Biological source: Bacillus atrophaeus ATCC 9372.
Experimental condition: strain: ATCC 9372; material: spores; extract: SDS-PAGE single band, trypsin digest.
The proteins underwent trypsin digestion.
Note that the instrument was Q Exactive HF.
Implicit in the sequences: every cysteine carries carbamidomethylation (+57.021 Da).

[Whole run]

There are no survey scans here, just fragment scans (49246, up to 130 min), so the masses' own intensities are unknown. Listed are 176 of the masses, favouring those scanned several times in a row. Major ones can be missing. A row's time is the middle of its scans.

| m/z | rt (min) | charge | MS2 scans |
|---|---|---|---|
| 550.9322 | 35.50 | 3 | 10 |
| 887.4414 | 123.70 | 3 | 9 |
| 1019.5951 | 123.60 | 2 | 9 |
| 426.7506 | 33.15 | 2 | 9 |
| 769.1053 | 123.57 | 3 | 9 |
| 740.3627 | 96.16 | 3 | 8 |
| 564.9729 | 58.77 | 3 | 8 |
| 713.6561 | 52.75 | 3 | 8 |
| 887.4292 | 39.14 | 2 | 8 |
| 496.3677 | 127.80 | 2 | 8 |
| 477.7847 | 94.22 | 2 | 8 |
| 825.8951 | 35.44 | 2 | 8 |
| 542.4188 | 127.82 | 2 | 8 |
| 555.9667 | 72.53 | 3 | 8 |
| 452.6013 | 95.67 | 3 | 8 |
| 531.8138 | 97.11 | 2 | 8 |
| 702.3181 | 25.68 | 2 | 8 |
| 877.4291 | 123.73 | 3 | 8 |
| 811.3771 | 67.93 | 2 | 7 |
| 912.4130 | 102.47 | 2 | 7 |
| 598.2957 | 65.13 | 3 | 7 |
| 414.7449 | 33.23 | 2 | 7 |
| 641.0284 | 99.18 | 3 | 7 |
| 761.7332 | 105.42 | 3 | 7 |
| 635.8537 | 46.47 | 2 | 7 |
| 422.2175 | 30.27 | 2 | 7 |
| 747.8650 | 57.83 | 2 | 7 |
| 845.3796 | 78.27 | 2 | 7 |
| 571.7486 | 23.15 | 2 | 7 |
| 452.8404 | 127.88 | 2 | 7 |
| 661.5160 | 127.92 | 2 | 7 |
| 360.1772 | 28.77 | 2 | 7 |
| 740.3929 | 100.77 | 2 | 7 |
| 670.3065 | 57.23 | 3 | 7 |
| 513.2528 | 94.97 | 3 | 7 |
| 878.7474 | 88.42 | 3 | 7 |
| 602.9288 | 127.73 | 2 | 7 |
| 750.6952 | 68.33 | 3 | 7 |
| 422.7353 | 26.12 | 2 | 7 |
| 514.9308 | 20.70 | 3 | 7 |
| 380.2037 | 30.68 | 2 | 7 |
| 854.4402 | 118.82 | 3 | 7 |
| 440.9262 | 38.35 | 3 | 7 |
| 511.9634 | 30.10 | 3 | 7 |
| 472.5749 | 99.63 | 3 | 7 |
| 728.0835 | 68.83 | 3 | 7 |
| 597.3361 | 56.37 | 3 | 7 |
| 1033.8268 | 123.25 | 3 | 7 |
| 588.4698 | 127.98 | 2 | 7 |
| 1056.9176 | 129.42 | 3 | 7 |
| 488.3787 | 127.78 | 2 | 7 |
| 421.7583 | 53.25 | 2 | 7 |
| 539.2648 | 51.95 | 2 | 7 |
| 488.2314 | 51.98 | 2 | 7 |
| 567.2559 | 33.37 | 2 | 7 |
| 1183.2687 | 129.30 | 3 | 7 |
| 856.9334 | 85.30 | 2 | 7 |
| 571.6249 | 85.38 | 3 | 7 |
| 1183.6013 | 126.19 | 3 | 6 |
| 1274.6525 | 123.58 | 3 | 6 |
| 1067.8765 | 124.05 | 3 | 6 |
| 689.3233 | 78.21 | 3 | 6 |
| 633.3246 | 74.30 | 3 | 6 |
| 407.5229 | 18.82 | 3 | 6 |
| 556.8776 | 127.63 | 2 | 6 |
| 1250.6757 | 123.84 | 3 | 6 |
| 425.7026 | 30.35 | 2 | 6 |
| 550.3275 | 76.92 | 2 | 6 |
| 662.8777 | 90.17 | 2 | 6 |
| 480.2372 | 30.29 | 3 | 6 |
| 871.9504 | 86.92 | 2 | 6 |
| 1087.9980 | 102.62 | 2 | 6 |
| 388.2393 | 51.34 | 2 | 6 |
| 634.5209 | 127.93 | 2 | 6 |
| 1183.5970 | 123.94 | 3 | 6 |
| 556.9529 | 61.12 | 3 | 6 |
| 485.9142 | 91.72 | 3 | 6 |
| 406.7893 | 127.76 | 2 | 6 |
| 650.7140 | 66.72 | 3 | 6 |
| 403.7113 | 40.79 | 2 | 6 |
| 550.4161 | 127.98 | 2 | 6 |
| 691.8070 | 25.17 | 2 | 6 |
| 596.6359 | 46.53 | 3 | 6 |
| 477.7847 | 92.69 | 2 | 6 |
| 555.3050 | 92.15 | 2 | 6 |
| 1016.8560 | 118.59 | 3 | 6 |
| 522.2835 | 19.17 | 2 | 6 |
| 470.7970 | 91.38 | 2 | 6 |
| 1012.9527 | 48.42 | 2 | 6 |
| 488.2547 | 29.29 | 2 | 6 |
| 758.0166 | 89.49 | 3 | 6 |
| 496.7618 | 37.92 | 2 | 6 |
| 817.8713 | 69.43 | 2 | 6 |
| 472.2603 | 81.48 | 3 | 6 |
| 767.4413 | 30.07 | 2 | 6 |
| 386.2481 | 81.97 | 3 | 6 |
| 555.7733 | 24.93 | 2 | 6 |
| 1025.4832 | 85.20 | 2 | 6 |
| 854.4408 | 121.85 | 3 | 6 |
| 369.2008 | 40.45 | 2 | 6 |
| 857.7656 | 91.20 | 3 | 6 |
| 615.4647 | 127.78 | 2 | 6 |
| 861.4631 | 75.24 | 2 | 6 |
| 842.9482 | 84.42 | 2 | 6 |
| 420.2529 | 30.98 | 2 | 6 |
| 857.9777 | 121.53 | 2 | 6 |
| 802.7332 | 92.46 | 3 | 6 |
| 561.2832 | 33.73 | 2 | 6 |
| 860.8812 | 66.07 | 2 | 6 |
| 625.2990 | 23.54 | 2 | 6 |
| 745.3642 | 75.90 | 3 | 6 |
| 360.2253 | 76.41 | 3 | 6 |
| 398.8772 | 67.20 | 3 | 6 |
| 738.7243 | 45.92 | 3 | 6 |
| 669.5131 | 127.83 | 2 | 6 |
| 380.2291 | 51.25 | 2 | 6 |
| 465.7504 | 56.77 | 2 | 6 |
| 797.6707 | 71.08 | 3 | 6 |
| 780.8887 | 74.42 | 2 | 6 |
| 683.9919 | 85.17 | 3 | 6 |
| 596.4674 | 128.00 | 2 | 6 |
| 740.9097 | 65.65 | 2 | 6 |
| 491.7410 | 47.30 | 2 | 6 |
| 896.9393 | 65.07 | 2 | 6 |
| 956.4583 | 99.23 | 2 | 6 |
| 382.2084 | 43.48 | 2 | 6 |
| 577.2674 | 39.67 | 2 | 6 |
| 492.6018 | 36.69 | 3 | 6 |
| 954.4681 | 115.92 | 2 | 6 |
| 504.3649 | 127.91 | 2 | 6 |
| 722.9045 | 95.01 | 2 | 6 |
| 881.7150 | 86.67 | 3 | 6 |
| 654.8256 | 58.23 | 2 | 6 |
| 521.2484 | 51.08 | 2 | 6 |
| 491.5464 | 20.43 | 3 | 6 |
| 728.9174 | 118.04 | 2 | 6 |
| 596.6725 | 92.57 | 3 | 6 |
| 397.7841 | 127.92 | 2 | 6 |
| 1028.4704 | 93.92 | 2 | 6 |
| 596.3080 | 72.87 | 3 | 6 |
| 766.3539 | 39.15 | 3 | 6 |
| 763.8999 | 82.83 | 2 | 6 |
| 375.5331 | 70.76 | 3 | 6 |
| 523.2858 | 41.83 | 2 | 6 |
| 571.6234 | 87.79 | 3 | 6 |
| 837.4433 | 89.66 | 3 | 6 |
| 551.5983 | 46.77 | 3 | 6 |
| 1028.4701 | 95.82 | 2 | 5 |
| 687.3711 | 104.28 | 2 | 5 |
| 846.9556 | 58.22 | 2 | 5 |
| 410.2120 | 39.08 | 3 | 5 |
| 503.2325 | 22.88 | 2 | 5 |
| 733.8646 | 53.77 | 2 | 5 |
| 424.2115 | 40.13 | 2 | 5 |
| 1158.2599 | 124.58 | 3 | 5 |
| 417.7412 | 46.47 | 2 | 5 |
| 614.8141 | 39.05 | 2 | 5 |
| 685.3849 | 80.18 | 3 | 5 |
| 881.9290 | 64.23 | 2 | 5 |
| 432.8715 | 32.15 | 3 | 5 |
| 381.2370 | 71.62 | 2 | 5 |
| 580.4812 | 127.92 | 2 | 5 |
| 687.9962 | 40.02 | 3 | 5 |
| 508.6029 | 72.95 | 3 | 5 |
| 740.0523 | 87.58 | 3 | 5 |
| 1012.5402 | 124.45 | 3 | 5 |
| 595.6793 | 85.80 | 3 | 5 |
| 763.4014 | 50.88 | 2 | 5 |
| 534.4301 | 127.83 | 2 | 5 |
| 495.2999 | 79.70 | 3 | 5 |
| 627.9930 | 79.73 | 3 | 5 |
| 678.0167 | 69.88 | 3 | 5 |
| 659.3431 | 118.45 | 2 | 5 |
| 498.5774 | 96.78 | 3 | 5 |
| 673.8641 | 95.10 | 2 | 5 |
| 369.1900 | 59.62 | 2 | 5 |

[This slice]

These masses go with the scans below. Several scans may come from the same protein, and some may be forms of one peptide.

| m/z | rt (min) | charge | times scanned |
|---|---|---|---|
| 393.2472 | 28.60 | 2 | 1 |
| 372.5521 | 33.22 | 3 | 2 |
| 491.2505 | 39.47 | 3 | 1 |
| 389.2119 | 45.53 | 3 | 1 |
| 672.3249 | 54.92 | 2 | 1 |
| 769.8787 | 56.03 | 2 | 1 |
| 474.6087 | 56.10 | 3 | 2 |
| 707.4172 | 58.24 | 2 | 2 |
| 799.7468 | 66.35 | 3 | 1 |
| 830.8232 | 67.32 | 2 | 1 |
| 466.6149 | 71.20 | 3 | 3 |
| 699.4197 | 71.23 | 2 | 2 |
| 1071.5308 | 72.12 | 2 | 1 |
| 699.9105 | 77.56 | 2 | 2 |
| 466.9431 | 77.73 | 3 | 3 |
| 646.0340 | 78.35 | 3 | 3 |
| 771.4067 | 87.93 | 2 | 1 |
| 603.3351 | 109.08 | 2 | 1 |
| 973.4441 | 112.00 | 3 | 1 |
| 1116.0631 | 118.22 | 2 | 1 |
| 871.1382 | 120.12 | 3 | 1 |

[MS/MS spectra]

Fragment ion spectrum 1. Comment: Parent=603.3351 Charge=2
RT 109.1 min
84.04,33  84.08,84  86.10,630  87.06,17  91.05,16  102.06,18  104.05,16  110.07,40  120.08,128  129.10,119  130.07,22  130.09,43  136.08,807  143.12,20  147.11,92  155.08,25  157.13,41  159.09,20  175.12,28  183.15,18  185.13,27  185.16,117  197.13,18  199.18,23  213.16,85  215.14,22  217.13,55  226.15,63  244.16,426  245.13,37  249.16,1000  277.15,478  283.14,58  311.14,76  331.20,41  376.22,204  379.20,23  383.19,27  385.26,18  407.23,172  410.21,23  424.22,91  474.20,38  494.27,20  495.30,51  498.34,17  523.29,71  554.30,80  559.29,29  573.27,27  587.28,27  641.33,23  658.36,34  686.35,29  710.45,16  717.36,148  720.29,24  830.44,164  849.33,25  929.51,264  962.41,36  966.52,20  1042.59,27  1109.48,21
Assignments:
84.08  immonium K-NH3
86.10  immonium L/I
120.08  immonium F
129.10  y1-H2O+
130.09  y1-NH3+
136.08  immonium Y
147.11  y1+
185.16  int(IV-CO)
213.16  int(IV)
226.15  y2-H2O+
244.16  y2+
249.16  a2+
277.15  b2+
283.14  int(YF-CO)
311.14  int(YF)
376.22  b3+
407.23  y3+
424.22  int(LYF)
474.20  int(YFY)
523.29  int(VLYF)
554.30  y4+
587.28  int(LYFY)
717.36  y5+
830.44  y6+
929.51  y7+
1042.59  y8+
Peptide call: YIVLYFYPK (prob. 0.99)

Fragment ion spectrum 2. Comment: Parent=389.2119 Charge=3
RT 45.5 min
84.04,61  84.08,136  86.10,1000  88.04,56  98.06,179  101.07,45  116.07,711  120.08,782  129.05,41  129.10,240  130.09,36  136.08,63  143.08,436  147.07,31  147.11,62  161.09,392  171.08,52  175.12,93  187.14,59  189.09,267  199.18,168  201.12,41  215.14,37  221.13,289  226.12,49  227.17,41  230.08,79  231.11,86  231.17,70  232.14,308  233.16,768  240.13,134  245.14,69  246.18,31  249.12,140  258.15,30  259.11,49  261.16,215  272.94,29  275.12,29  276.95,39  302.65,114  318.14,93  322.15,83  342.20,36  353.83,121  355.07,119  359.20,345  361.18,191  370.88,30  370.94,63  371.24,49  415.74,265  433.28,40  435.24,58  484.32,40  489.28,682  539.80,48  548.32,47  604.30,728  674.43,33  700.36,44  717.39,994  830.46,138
Assignments:
84.04  immonium E-H2O
84.08  immonium K-NH3
86.10  immonium L/I
88.04  immonium D
120.08  immonium F
161.09  a2+
171.08  b2-H2O+
175.12  y1+
189.09  b2+
199.18  int(II-CO)
221.13  int(TF-CO)
227.17  int(II)
231.11  int(TF-H2O)
232.14  y2+
233.16  int(FI-CO)
245.14  y4++
249.12  int(TF)
261.16  int(FI)
302.65  y5++
318.14  b3-H2O+
342.20  int(IID)
359.20  y6++
361.18  y3+
415.74  y7++
489.28  y4+
539.80  y9++
604.30  y5+
700.36  y6-NH3+
717.39  y6+
830.46  y7+
Peptide call: STFIIDKEGR (prob. 0.99)

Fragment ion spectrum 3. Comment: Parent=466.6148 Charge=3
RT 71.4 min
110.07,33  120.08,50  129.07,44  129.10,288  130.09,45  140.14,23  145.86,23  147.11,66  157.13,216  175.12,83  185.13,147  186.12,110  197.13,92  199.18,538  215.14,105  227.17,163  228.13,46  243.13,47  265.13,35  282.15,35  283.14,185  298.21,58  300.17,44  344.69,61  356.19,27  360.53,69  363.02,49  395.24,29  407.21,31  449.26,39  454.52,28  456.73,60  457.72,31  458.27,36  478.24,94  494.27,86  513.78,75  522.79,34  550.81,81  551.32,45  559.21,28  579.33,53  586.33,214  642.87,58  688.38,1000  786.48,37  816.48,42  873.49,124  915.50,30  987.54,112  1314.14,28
Assignments:
157.13  int(LA-CO)
175.12  y1+
185.13  int(LA)
186.12  int(GK)
199.18  a2+
227.17  b2+
228.13  int(LN)
298.21  b3+
300.17  int(NGK)
344.69  y6++
356.19  int(ALNG)
407.21  y3+
478.24  y4+
494.27  y9++
550.81  y10++
586.33  y11++
642.87  y12++
688.38  y6+
816.48  y7+
873.49  y8+
987.54  y9+
Peptide call: LLALNGKPIATMR (prob. 0.99)

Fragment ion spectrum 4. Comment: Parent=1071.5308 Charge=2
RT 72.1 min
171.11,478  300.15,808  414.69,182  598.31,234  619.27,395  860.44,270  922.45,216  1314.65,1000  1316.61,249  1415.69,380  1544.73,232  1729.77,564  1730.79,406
Assignments:
171.11  b2+
300.15  b3+
598.31  b6+
619.27  y6+
860.44  y8+
1314.65  y12+
1415.69  y13+
1544.73  y14+
Peptide call: AVEIGQETPDIELKGDNGEK (prob. 0.90)

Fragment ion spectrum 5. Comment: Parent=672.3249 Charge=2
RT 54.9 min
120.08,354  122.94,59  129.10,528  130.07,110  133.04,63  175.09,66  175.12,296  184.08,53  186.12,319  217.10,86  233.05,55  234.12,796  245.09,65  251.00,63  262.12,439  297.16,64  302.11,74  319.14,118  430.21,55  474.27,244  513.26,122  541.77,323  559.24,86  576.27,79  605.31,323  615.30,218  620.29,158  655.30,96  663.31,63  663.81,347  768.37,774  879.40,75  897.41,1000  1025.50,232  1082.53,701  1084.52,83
Assignments:
120.08  immonium F
175.12  y1+
186.12  int(GK)
234.12  a2+
245.09  b2-NH3+
262.12  b2+
302.11  b3-NH3+
319.14  b3+
430.21  b4-NH3+
474.27  y4+
513.26  y8++
541.77  y9++
576.27  b5+
605.31  y5+
615.30  y10++
663.31  p-H2O++
663.81  p-NH3++
768.37  y6+
879.40  y7-H2O+
897.41  y7+
1025.50  y8+
1082.53  y9+
Peptide call: NFGKEYMGIER (prob. 0.99)

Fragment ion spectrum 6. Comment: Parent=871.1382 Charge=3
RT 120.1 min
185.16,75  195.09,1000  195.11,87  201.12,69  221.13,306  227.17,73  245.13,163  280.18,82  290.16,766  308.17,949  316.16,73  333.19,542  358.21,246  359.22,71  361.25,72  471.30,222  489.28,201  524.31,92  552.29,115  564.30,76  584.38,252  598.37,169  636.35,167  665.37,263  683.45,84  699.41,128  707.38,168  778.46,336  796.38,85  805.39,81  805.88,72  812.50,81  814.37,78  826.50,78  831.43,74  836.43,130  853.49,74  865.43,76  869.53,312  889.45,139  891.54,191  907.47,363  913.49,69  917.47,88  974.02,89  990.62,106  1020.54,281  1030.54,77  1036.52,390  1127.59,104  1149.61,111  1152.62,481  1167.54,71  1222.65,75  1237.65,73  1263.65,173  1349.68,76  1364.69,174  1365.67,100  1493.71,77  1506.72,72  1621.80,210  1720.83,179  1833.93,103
Assignments:
195.09  b2+
227.17  int(LL)
245.13  int(PF)
280.18  a3+
290.16  b3-H2O+
308.17  b3+
316.16  y2-NH3+
333.19  y2+
471.30  int(IPFL)
489.28  y4+
552.29  b5+
584.38  int(PFLLL)
636.35  y5+
665.37  b6+
683.45  int(PFLLLV)
707.38  y6+
778.46  b7+
836.43  y7+
889.45  y8-H2O+
891.54  b8+
907.47  y8+
917.47  y16++
974.02  y17++
990.62  b9+
1020.54  y9+
1030.54  y18++
1152.62  y20++
1237.65  y22++
1621.80  y14+
1720.83  y15+
1833.93  y16+
Peptide call: HGIPFLLLVDDENKLAEAFGVWK (prob. 0.99)
Apparently also in the isolation window: TFQTNIFSMFYLTK/2 at m/z 870.94, with y3+ 361.25, y4+ 524.31, y8+ 1036.52, y10+ 1263.65, y11+ 1364.69, b12+ 1493.71

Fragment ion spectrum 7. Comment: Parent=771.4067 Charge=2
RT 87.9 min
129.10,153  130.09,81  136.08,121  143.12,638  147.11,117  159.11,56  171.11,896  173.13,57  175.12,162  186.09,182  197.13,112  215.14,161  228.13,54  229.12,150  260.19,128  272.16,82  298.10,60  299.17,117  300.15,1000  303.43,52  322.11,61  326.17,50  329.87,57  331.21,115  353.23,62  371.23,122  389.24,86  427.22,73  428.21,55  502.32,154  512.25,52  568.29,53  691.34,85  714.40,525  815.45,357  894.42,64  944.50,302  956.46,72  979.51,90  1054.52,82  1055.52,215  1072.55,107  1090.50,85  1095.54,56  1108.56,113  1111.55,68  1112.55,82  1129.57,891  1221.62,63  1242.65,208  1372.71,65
Relative to scan 4, the neutral mass is about 600.25 Da lighter. Recurring here: scan 4's b2+ and b3+. Moved by the same mass: that scan's y8+ to 260.19 (y2+ here), y12+ to 714.40 (y6+ here), y13+ to 815.45 (y7+ here), y14+ to 944.50 (y8+ here).
Assignments:
129.10  y1-H2O+
130.09  y1-NH3+
143.12  a2+
147.11  y1+
171.11  b2+
186.09  int(GQ)
229.12  int(VE)
260.19  y2+
272.16  a3+
299.17  int(IGQ)
300.15  b3+
326.17  int(PDI)
371.23  y3-H2O+
389.24  y3+
427.22  int(TPDI)
502.32  y4+
568.29  int(PDIEL)
714.40  y6+
815.45  y7+
944.50  y8+
1055.52  y9-NH3+
1072.55  y9+
1111.55  y10-H2O+
1112.55  y10-NH3+
1129.57  y10+
1242.65  y11+
Peptide call: AVEIGQETPDIELK (prob. 0.99)

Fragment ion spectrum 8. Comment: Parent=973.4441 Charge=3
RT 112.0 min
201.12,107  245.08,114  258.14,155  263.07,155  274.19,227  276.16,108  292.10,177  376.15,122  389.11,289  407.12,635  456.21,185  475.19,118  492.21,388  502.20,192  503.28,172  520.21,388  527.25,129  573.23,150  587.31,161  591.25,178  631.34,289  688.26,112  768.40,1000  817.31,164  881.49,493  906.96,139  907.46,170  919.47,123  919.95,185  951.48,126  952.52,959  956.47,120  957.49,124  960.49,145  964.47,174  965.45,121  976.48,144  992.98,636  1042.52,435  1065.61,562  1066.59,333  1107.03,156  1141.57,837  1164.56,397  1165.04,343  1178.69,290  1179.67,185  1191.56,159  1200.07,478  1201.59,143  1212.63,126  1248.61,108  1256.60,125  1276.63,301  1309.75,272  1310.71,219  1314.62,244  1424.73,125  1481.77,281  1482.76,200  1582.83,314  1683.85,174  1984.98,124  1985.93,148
Assignments:
245.08  int(DE)
258.14  y2-H2O+
263.07  int(M(ox)D)
276.16  y2+
292.10  b3+
376.15  int(M(ox)DL)
389.11  b4-H2O+
407.12  b4+
456.21  b5-CH4SO+
492.21  a5+
502.20  b5-H2O+
503.28  y4+
520.21  b5+
527.25  b6-CH4SO+
573.23  b6-H2O+
591.25  b6+
631.34  y5+
688.26  b7-H2O+
768.40  y6+
817.31  b8-H2O+
881.49  y7+
906.96  y16++
907.46  y16++ M+1
952.52  y8+
964.47  y17++
992.98  y18++
1042.52  y19++
1065.61  y9+
1107.03  y20++
1164.56  y21++
1178.69  y10+
1191.56  y22-NH3++
1200.07  y22++
1256.60  y23++
1309.75  y11+
1424.73  y12+
1481.77  y13+
1582.83  y14+
1683.85  y15+
1984.98  y18+
Peptide call: SGM(ox)DLADEVGDETTGDMLLAIHQNIEK (prob. 0.90)

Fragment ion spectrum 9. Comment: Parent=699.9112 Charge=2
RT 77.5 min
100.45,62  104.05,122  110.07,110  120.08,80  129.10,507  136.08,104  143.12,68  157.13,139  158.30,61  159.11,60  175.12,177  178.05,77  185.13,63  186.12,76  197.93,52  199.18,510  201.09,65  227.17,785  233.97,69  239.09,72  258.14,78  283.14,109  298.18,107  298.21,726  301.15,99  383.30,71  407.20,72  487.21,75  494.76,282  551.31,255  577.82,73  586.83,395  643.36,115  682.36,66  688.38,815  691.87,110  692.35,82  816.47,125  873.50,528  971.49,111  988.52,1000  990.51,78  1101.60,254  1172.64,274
Against scan 3, this peptide measures about 0.99 Da heavier. The peaks in common include that scan's b2+, b3+, y1+, y3+, y6+, y7+ and y8+. Shifted by that mass, divided by the ion's charge: that scan's y9+ to 988.52, y9++ to 494.76, y10++ to 551.31, y11++ to 586.83, y12++ to 643.36.
Assignments:
104.05  immonium M
157.13  int(LA-CO)
175.12  y1+
185.13  int(LA)
186.12  int(GK)
199.18  a2+
227.17  b2+
298.21  b3+
301.15  int(N(deam)GK)
407.20  y3+
494.76  y9++
551.31  y10++
577.82  y11-H2O++
586.83  y11++
643.36  y12++
688.38  y6+
816.47  y7+
873.50  y8+
971.49  y9-NH3+
988.52  y9+
1101.60  y10+
1172.64  y11+
Peptide call: LLALN(deam)GKPIATMR (prob. 0.99)

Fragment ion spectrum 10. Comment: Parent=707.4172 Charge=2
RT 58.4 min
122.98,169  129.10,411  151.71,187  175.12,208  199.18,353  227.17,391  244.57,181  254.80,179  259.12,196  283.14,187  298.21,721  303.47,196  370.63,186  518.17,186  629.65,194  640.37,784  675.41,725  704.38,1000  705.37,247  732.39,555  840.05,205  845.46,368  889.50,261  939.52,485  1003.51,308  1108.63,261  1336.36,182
Relative to scan 3, the neutral mass is about 16.00 Da heavier. The peaks in common include scan 3's b2+, b3+ and y1+. Moved by the same mass: that scan's y6+ to 704.38.
Assignments:
175.12  y1+
199.18  a2+
227.17  b2+
298.21  b3+
640.37  y6-CH4SO+
675.41  p-CH4SO++
704.38  y6+
Peptide call: LLALNGKPIATM(ox)R (prob. 0.90)

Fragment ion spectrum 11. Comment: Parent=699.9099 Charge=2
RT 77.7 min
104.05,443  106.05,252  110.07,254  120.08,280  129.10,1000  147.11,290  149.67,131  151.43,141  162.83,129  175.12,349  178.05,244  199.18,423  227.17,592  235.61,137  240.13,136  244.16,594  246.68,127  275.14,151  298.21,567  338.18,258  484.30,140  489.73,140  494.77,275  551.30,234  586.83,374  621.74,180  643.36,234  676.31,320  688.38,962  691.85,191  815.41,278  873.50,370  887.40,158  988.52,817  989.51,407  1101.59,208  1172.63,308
Same precursor as scan 9 and at about the same time. The peaks in common include scan 9's y8+, y9+, y9++, y10+, y10++, y11+, y11++ and y12++.
Assignments:
104.05  immonium M
175.12  y1+
199.18  a2+
227.17  b2+
298.21  b3+
494.77  y9++
551.30  y10++
586.83  y11++
643.36  y12++
688.38  y6+
873.50  y8+
988.52  y9+
1101.59  y10+
1172.63  y11+
Peptide call: LLALN(deam)GKPIATMR (prob. 0.99)

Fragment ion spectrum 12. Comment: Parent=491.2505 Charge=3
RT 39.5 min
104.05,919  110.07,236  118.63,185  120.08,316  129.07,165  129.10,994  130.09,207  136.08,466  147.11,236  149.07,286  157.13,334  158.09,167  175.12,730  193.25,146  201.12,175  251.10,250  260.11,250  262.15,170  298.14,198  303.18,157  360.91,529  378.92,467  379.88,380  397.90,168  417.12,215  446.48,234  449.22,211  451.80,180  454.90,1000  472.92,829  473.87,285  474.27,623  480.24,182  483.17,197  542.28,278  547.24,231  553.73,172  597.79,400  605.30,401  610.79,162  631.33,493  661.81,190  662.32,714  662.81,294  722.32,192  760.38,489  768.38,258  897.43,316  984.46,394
Relative to scan 5, this peptide measures about 128.09 Da heavier. The peaks in common include scan 5's y1+, y4+, y5+, y6+ and y7+.
Assignments:
104.05  immonium M
120.08  immonium F
136.08  immonium Y
158.09  y1-NH3+
175.12  y1+
474.27  y4+
605.30  y5+
768.38  y6+
897.43  y7+
Peptide call: KNFGKEYMGIER (prob. 0.90)

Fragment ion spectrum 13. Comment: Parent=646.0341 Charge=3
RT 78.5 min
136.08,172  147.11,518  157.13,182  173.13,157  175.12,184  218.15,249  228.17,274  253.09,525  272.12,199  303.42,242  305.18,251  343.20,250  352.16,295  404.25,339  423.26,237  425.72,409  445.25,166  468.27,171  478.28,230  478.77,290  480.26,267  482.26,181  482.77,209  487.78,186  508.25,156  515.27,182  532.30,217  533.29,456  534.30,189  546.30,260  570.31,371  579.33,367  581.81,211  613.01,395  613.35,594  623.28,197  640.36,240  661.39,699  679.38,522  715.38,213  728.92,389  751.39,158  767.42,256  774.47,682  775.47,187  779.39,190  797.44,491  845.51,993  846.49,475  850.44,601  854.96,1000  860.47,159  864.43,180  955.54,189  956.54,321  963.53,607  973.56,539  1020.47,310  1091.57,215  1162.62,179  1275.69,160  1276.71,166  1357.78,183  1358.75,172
Assignments:
147.11  y1+
218.15  y2+
228.17  b2+
253.09  int(DH)
272.12  int(AEA)
305.18  y3+
343.20  b3+
352.16  int(DHV)
404.25  y4+
423.26  y8++
425.72  b8++
478.28  y9-H2O++
478.77  y9-NH3++
480.26  b4+
482.26  b9++
482.77  b9++ M+1
515.27  y5-H2O+
533.29  y5+
546.30  b10++
570.31  y16+++
579.33  b5+
581.81  b11++
613.01  y17+++
640.36  p-NH3+++
661.39  y6+
679.38  y13++
728.92  y14++
774.47  y7+
797.44  y15++
845.51  y8+
850.44  b8+
854.96  y16++
955.54  y9-H2O+
956.54  y9-NH3+
963.53  b9+
973.56  y9+
1091.57  b10+
1162.62  b11+
1275.69  b12+
1357.78  y13+
Peptide call: VKDHVAEALQALKEVSAK (prob. 0.99)

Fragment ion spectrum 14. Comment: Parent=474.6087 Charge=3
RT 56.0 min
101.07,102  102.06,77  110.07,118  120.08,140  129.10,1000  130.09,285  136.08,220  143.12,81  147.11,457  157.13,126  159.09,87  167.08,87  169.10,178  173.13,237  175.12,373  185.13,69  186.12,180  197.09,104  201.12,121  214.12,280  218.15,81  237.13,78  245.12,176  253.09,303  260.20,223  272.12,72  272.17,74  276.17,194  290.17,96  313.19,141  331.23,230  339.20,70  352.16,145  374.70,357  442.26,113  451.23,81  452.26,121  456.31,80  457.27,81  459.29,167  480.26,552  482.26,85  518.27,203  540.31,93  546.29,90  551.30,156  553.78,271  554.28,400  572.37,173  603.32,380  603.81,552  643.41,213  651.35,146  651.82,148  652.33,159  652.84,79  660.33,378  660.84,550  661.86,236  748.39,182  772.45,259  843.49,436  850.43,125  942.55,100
Against scan 13, this peptide measures about 514.28 Da lighter. Shared peaks include that scan's b4+, b8+, b9++, b10++ and y1+. Moved by the same mass, divided by the ion's charge: that scan's y7+ to 260.20 (y2+ here), y8+ to 331.23 (y3+ here), y9+ to 459.29 (y4+ here), y13+ to 843.49 (y8+ here), y15++ to 540.31 (y10++ here).
Assignments:
101.07  immonium Q
102.06  immonium E
110.07  immonium H
129.10  y1-H2O+
130.09  y1-NH3+
147.11  y1+
260.20  y2+
272.12  int(AEA)
290.17  b5++
313.19  int(ALQ)
331.23  y3+
352.16  int(DHV)
442.26  y4-NH3+
452.26  a4+
459.29  y4+
480.26  b4+
482.26  b9++
540.31  y10++
546.29  b10++
572.37  y5+
643.41  y6+
661.86  y12++
772.45  y7+
843.49  y8+
850.43  b8+
942.55  y9+
Peptide call: VKDHVAEALQALK (prob. 0.99)

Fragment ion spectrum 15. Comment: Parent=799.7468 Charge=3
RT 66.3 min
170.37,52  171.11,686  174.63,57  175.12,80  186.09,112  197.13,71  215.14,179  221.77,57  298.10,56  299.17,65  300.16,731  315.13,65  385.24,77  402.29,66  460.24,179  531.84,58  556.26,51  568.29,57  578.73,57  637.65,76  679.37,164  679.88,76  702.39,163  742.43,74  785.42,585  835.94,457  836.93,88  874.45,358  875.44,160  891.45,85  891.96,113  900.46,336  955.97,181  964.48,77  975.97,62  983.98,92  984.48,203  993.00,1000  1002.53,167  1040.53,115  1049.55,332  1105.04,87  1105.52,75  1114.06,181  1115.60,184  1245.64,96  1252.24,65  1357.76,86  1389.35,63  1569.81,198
Against scan 4, this peptide measures about 255.17 Da heavier. The peaks in common include scan 4's b2+ and b3+. Shifted by that mass: that scan's y6+ to 874.45 (y8+ here), y8+ to 1115.60 (y10+ here), y12+ to 1569.81 (y14+ here).
Assignments:
171.11  b2+
175.12  y1+
186.09  int(GQ)
299.17  int(IGQ)
300.16  b3+
315.13  int(GQE)
402.29  y3+
568.29  int(PDIEL)
679.37  y12++
702.39  y6+
785.42  y14++
835.94  y15++
874.45  y8+
891.45  y16-H2O++
891.96  y16-NH3++
900.46  y16++
955.97  y17-NH3++
964.48  y17++
983.98  y18-H2O++
984.48  y18-NH3++
993.00  y18++
1002.53  y9+
1040.53  y19-H2O++
1049.55  y19++
1105.04  y20-H2O++
1114.06  y20++
1115.60  y10+
1357.76  y12+
1569.81  y14+
Peptide call: AVEIGQETPDIELKGDNGEKVR (prob. 0.99)

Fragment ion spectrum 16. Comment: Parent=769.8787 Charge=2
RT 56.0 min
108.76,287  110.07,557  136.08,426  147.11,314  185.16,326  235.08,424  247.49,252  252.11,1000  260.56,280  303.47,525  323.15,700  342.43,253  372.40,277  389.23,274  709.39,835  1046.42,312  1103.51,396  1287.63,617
Assignments: nothing assigned
Peptide call: no peptide assigned

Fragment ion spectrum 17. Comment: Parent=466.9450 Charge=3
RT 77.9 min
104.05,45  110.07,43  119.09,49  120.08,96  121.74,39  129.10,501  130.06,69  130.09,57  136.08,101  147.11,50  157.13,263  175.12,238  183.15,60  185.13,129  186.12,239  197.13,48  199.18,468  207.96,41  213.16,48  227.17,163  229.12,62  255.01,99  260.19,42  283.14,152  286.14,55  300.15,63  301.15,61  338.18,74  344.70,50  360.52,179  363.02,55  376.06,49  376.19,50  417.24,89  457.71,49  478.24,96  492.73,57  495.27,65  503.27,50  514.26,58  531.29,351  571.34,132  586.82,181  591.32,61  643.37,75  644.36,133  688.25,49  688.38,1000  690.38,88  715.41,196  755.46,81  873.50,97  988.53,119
Assignments:
175.12  y1+
417.24  y3+
514.26  y4-NH3+
531.29  y4+
571.34  b5+
644.36  y5+
715.41  y6+
755.46  b7+
Peptide call: TKEVIIAINLER (prob. 0.80); or LLALN(deam)GKPIATMR (prob. 0.05)
Another sequence also explains some of the peaks.

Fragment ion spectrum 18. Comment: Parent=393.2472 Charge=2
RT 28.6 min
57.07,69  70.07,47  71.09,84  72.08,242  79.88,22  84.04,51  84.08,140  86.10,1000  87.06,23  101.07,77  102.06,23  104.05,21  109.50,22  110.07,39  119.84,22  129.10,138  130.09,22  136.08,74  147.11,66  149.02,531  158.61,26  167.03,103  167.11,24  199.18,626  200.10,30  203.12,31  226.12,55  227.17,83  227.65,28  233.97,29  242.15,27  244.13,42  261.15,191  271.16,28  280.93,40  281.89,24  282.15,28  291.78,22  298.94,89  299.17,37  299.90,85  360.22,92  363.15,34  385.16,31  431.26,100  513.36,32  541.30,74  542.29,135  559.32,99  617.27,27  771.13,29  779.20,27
Assignments:
72.08  immonium V
84.04  immonium Q-NH3
84.08  immonium K-NH3
86.10  immonium L/I
87.06  immonium N
101.07  immonium Q
129.10  y1-H2O+
130.09  y1-NH3+
147.11  y1+
199.18  a2+
200.10  int(QA)
227.17  b2+
242.15  int(IQ)
244.13  y2-NH3+
261.15  y2+
299.17  int(QAV)
360.22  y3+
431.26  y4+
542.29  y5-NH3+
559.32  y5+
Peptide call: LIQAVNK (prob. 0.99)

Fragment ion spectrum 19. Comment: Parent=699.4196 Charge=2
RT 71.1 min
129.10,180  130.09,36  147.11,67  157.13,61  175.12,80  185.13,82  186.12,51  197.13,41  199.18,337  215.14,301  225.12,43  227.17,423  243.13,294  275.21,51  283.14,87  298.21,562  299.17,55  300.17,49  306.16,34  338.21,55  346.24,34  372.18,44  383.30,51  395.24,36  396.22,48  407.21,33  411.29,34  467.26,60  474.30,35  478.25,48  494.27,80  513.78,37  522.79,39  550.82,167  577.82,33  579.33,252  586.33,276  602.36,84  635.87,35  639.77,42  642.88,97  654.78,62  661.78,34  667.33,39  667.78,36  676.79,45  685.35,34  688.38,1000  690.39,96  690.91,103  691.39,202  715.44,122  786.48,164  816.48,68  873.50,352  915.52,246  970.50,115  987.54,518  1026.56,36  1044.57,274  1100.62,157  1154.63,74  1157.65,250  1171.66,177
Same neutral mass as scan 3, at another charge and at about the same time. The peaks in common include that scan's y6+, y7+, y8+, y9+, y9++, y10++, y11++ and y12++.
Assignments:
157.13  int(LA-CO)
175.12  y1+
185.13  int(LA)
186.12  int(GK)
199.18  a2+
227.17  b2+
298.21  b3+
299.17  int(ALN)
300.17  int(NGK)
306.16  y2+
383.30  a4+
407.21  y3+
411.29  b4+
478.25  y4+
494.27  y9++
550.82  y10++
577.82  y11-NH3++
586.33  y11++
642.88  y12++
688.38  y6+
690.91  p-NH3++
816.48  y7+
873.50  y8+
970.50  y9-NH3+
987.54  y9+
1100.62  y10+
1154.63  y11-NH3+
1171.66  y11+
Peptide call: LLALNGKPIATMR (prob. 0.99)
Apparently also in the isolation window: EILEEALQQAKK/2 at m/z 700.39, with y1+ 147.11, b2+ 243.13, y2+ 275.21, y3+ 346.24, y4+ 474.30, y5+ 602.36, y6+ 715.44, y7+ 786.48, y8+ 915.52, y9+ 1044.57, y10+ 1157.65

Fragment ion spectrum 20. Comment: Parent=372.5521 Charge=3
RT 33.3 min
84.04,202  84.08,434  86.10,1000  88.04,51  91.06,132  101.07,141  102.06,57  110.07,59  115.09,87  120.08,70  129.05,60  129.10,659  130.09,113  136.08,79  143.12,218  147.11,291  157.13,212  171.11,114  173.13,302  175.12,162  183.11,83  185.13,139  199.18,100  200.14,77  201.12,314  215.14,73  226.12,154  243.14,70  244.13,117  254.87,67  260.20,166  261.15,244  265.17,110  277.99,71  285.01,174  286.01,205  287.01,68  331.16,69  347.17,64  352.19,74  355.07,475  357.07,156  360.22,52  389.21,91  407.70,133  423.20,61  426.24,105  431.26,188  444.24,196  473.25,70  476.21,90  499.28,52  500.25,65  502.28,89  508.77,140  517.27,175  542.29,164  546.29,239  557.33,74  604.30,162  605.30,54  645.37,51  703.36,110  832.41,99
Relative to scan 18, this peptide measures about 330.15 Da heavier. The peaks in common include scan 18's y1+, y2+, y3+ and y4+. Moved by the same mass: that scan's b2+ to 557.33 (b5+ here).
Assignments:
84.04  immonium Q-NH3
84.08  immonium K-NH3
86.10  immonium L/I
88.04  immonium D
101.07  immonium Q
129.10  y1-H2O+
130.09  y1-NH3+
147.11  y1+
244.13  y2-NH3+
261.15  y2+
331.16  b3+
360.22  y3+
426.24  b4-H2O+
431.26  y4+
444.24  b4+
542.29  y5-NH3+
557.33  b5+
Peptide call: SDKLIQAVNK (prob. 0.99)

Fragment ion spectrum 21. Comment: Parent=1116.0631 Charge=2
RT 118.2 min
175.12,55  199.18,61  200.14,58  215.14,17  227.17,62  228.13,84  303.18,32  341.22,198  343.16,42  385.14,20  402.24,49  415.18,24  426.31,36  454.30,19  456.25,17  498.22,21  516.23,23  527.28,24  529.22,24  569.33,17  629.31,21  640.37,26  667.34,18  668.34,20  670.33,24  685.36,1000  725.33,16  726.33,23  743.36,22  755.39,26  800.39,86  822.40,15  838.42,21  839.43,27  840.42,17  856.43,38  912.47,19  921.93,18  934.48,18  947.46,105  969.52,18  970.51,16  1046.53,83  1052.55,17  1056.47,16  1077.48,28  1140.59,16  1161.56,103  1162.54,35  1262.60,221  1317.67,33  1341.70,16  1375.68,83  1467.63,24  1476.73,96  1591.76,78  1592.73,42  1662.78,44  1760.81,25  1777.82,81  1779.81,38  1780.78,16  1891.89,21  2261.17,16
Assignments:
175.12  y1+
199.18  a2+
200.14  int(LN-CO)
215.14  int(TL)
227.17  b2+
228.13  int(LN)
303.18  y2+
341.22  b3+
343.16  int(NID)
402.24  y3+
426.31  a4+
454.30  b4+
456.25  int(LNID)
569.33  b5+
640.37  b6+
668.34  y6-NH3+
685.36  y6+
755.39  b7+
800.39  y7+
838.42  b8-H2O+
856.43  b8+
947.46  y8+
969.52  b9+
1046.53  y9+
1052.55  b10-H2O+
1161.56  y10+
1262.60  y11+
1375.68  y12+
1476.73  y13+
1591.76  y14+
1662.78  y15+
1777.82  y16+
Peptide call: LLNIDADTLTDVFDPGEVQR (prob. 0.99)

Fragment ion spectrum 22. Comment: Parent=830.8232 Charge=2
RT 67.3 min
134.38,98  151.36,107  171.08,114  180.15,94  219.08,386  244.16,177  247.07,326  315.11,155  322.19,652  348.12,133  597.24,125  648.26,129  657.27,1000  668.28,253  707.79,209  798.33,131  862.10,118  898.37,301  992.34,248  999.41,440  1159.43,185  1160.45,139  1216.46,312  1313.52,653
Assignments:
219.08  a2+
247.07  b2+
315.11  int(PGC)
322.19  y2+
348.12  b3+
597.24  y4+
648.26  y11-H2O++
657.27  y11++
668.28  y5+
707.79  y12++
898.37  y7+
999.41  y8+
1159.43  y9+
1216.46  y10+
1313.52  y11+
Peptide call: DMTPGCTTEACDFR (prob. 0.99)

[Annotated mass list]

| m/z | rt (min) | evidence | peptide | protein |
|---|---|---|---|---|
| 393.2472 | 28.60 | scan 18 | LIQAVNK | DNA-protecting protein, ferritin (A0ABN3ZCV6) |
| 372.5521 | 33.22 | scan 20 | SDKLIQAVNK | DNA-protecting protein, ferritin (A0ABN3ZCV6) |
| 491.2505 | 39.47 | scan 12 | KNFGKEYMGIER | thioredoxin-dependent peroxiredoxin (A0ABM5LUJ2) |
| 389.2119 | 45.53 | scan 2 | STFIIDKEGR | thioredoxin-dependent peroxiredoxin (A0ABM5LUJ2) |
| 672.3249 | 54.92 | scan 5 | NFGKEYMGIER | thioredoxin-dependent peroxiredoxin (A0ABM5LUJ2) |
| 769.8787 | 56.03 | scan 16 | no label | - |
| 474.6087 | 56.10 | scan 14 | VKDHVAEALQALK | thioredoxin-dependent peroxiredoxin (A0ABM5LUJ2) |
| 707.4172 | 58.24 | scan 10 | LLALNGKPIATM(ox)R | DNA-protecting protein, ferritin (A0ABN3ZCV6) |
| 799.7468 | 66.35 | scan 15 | AVEIGQETPDIELKGDNGEKVR | thioredoxin-dependent peroxiredoxin (A0ABM5LUJ2) |
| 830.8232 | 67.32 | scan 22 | DMTPGCTTEACDFR | thioredoxin-dependent peroxiredoxin (A0ABM5LUJ2) |
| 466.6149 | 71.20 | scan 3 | LLALNGKPIATMR | DNA-protecting protein, ferritin (A0ABN3ZCV6) |
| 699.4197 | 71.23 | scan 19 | LLALNGKPIATMR | DNA-protecting protein, ferritin (A0ABN3ZCV6) |
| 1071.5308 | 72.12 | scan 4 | AVEIGQETPDIELKGDNGEK | thioredoxin-dependent peroxiredoxin (A0ABM5LUJ2) |
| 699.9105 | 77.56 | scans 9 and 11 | LLALN(deam)GKPIATMR | DNA-protecting protein, ferritin (A0ABN3ZCV6) |
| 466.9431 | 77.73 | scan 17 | TKEVIIAINLER (uncertain) | Penicillin-binding protein 1 (A0ABN3Z7L4), if the peptide is right |
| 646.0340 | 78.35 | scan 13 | VKDHVAEALQALKEVSAK | thioredoxin-dependent peroxiredoxin (A0ABM5LUJ2) |
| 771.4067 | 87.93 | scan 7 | AVEIGQETPDIELK | thioredoxin-dependent peroxiredoxin (A0ABM5LUJ2) |
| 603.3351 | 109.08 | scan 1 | YIVLYFYPK | thioredoxin-dependent peroxiredoxin (A0ABM5LUJ2) |
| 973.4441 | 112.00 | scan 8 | SGM(ox)DLADEVGDETTGDMLLAIHQNIEK | DNA-protecting protein, ferritin (A0ABN3ZCV6) |
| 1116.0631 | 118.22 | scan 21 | LLNIDADTLTDVFDPGEVQR | trmB |
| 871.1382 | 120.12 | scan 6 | HGIPFLLLVDDENKLAEAFGVWK | thioredoxin-dependent peroxiredoxin (A0ABM5LUJ2) |

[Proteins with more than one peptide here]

- Scans 1, 2, 4, 5, 6, 7, 12, 13, 14, 15 and 22: 11 peptides of thioredoxin-dependent peroxiredoxin (BATR1942_01935, A0ABM5LUJ2). These scans cover residues 2-23, 31-53, 84-106, 109-130 and 140-157 of its 157 residues.
- Scans 3, 8, 9, 10, 11, 18, 19 and 20: 4 peptides of DNA-protecting protein, ferritin (BATR1942_13110, A0ABN3ZCV6). These scans cover residues 2-11, 60-72 and 109-135 of its 145 residues.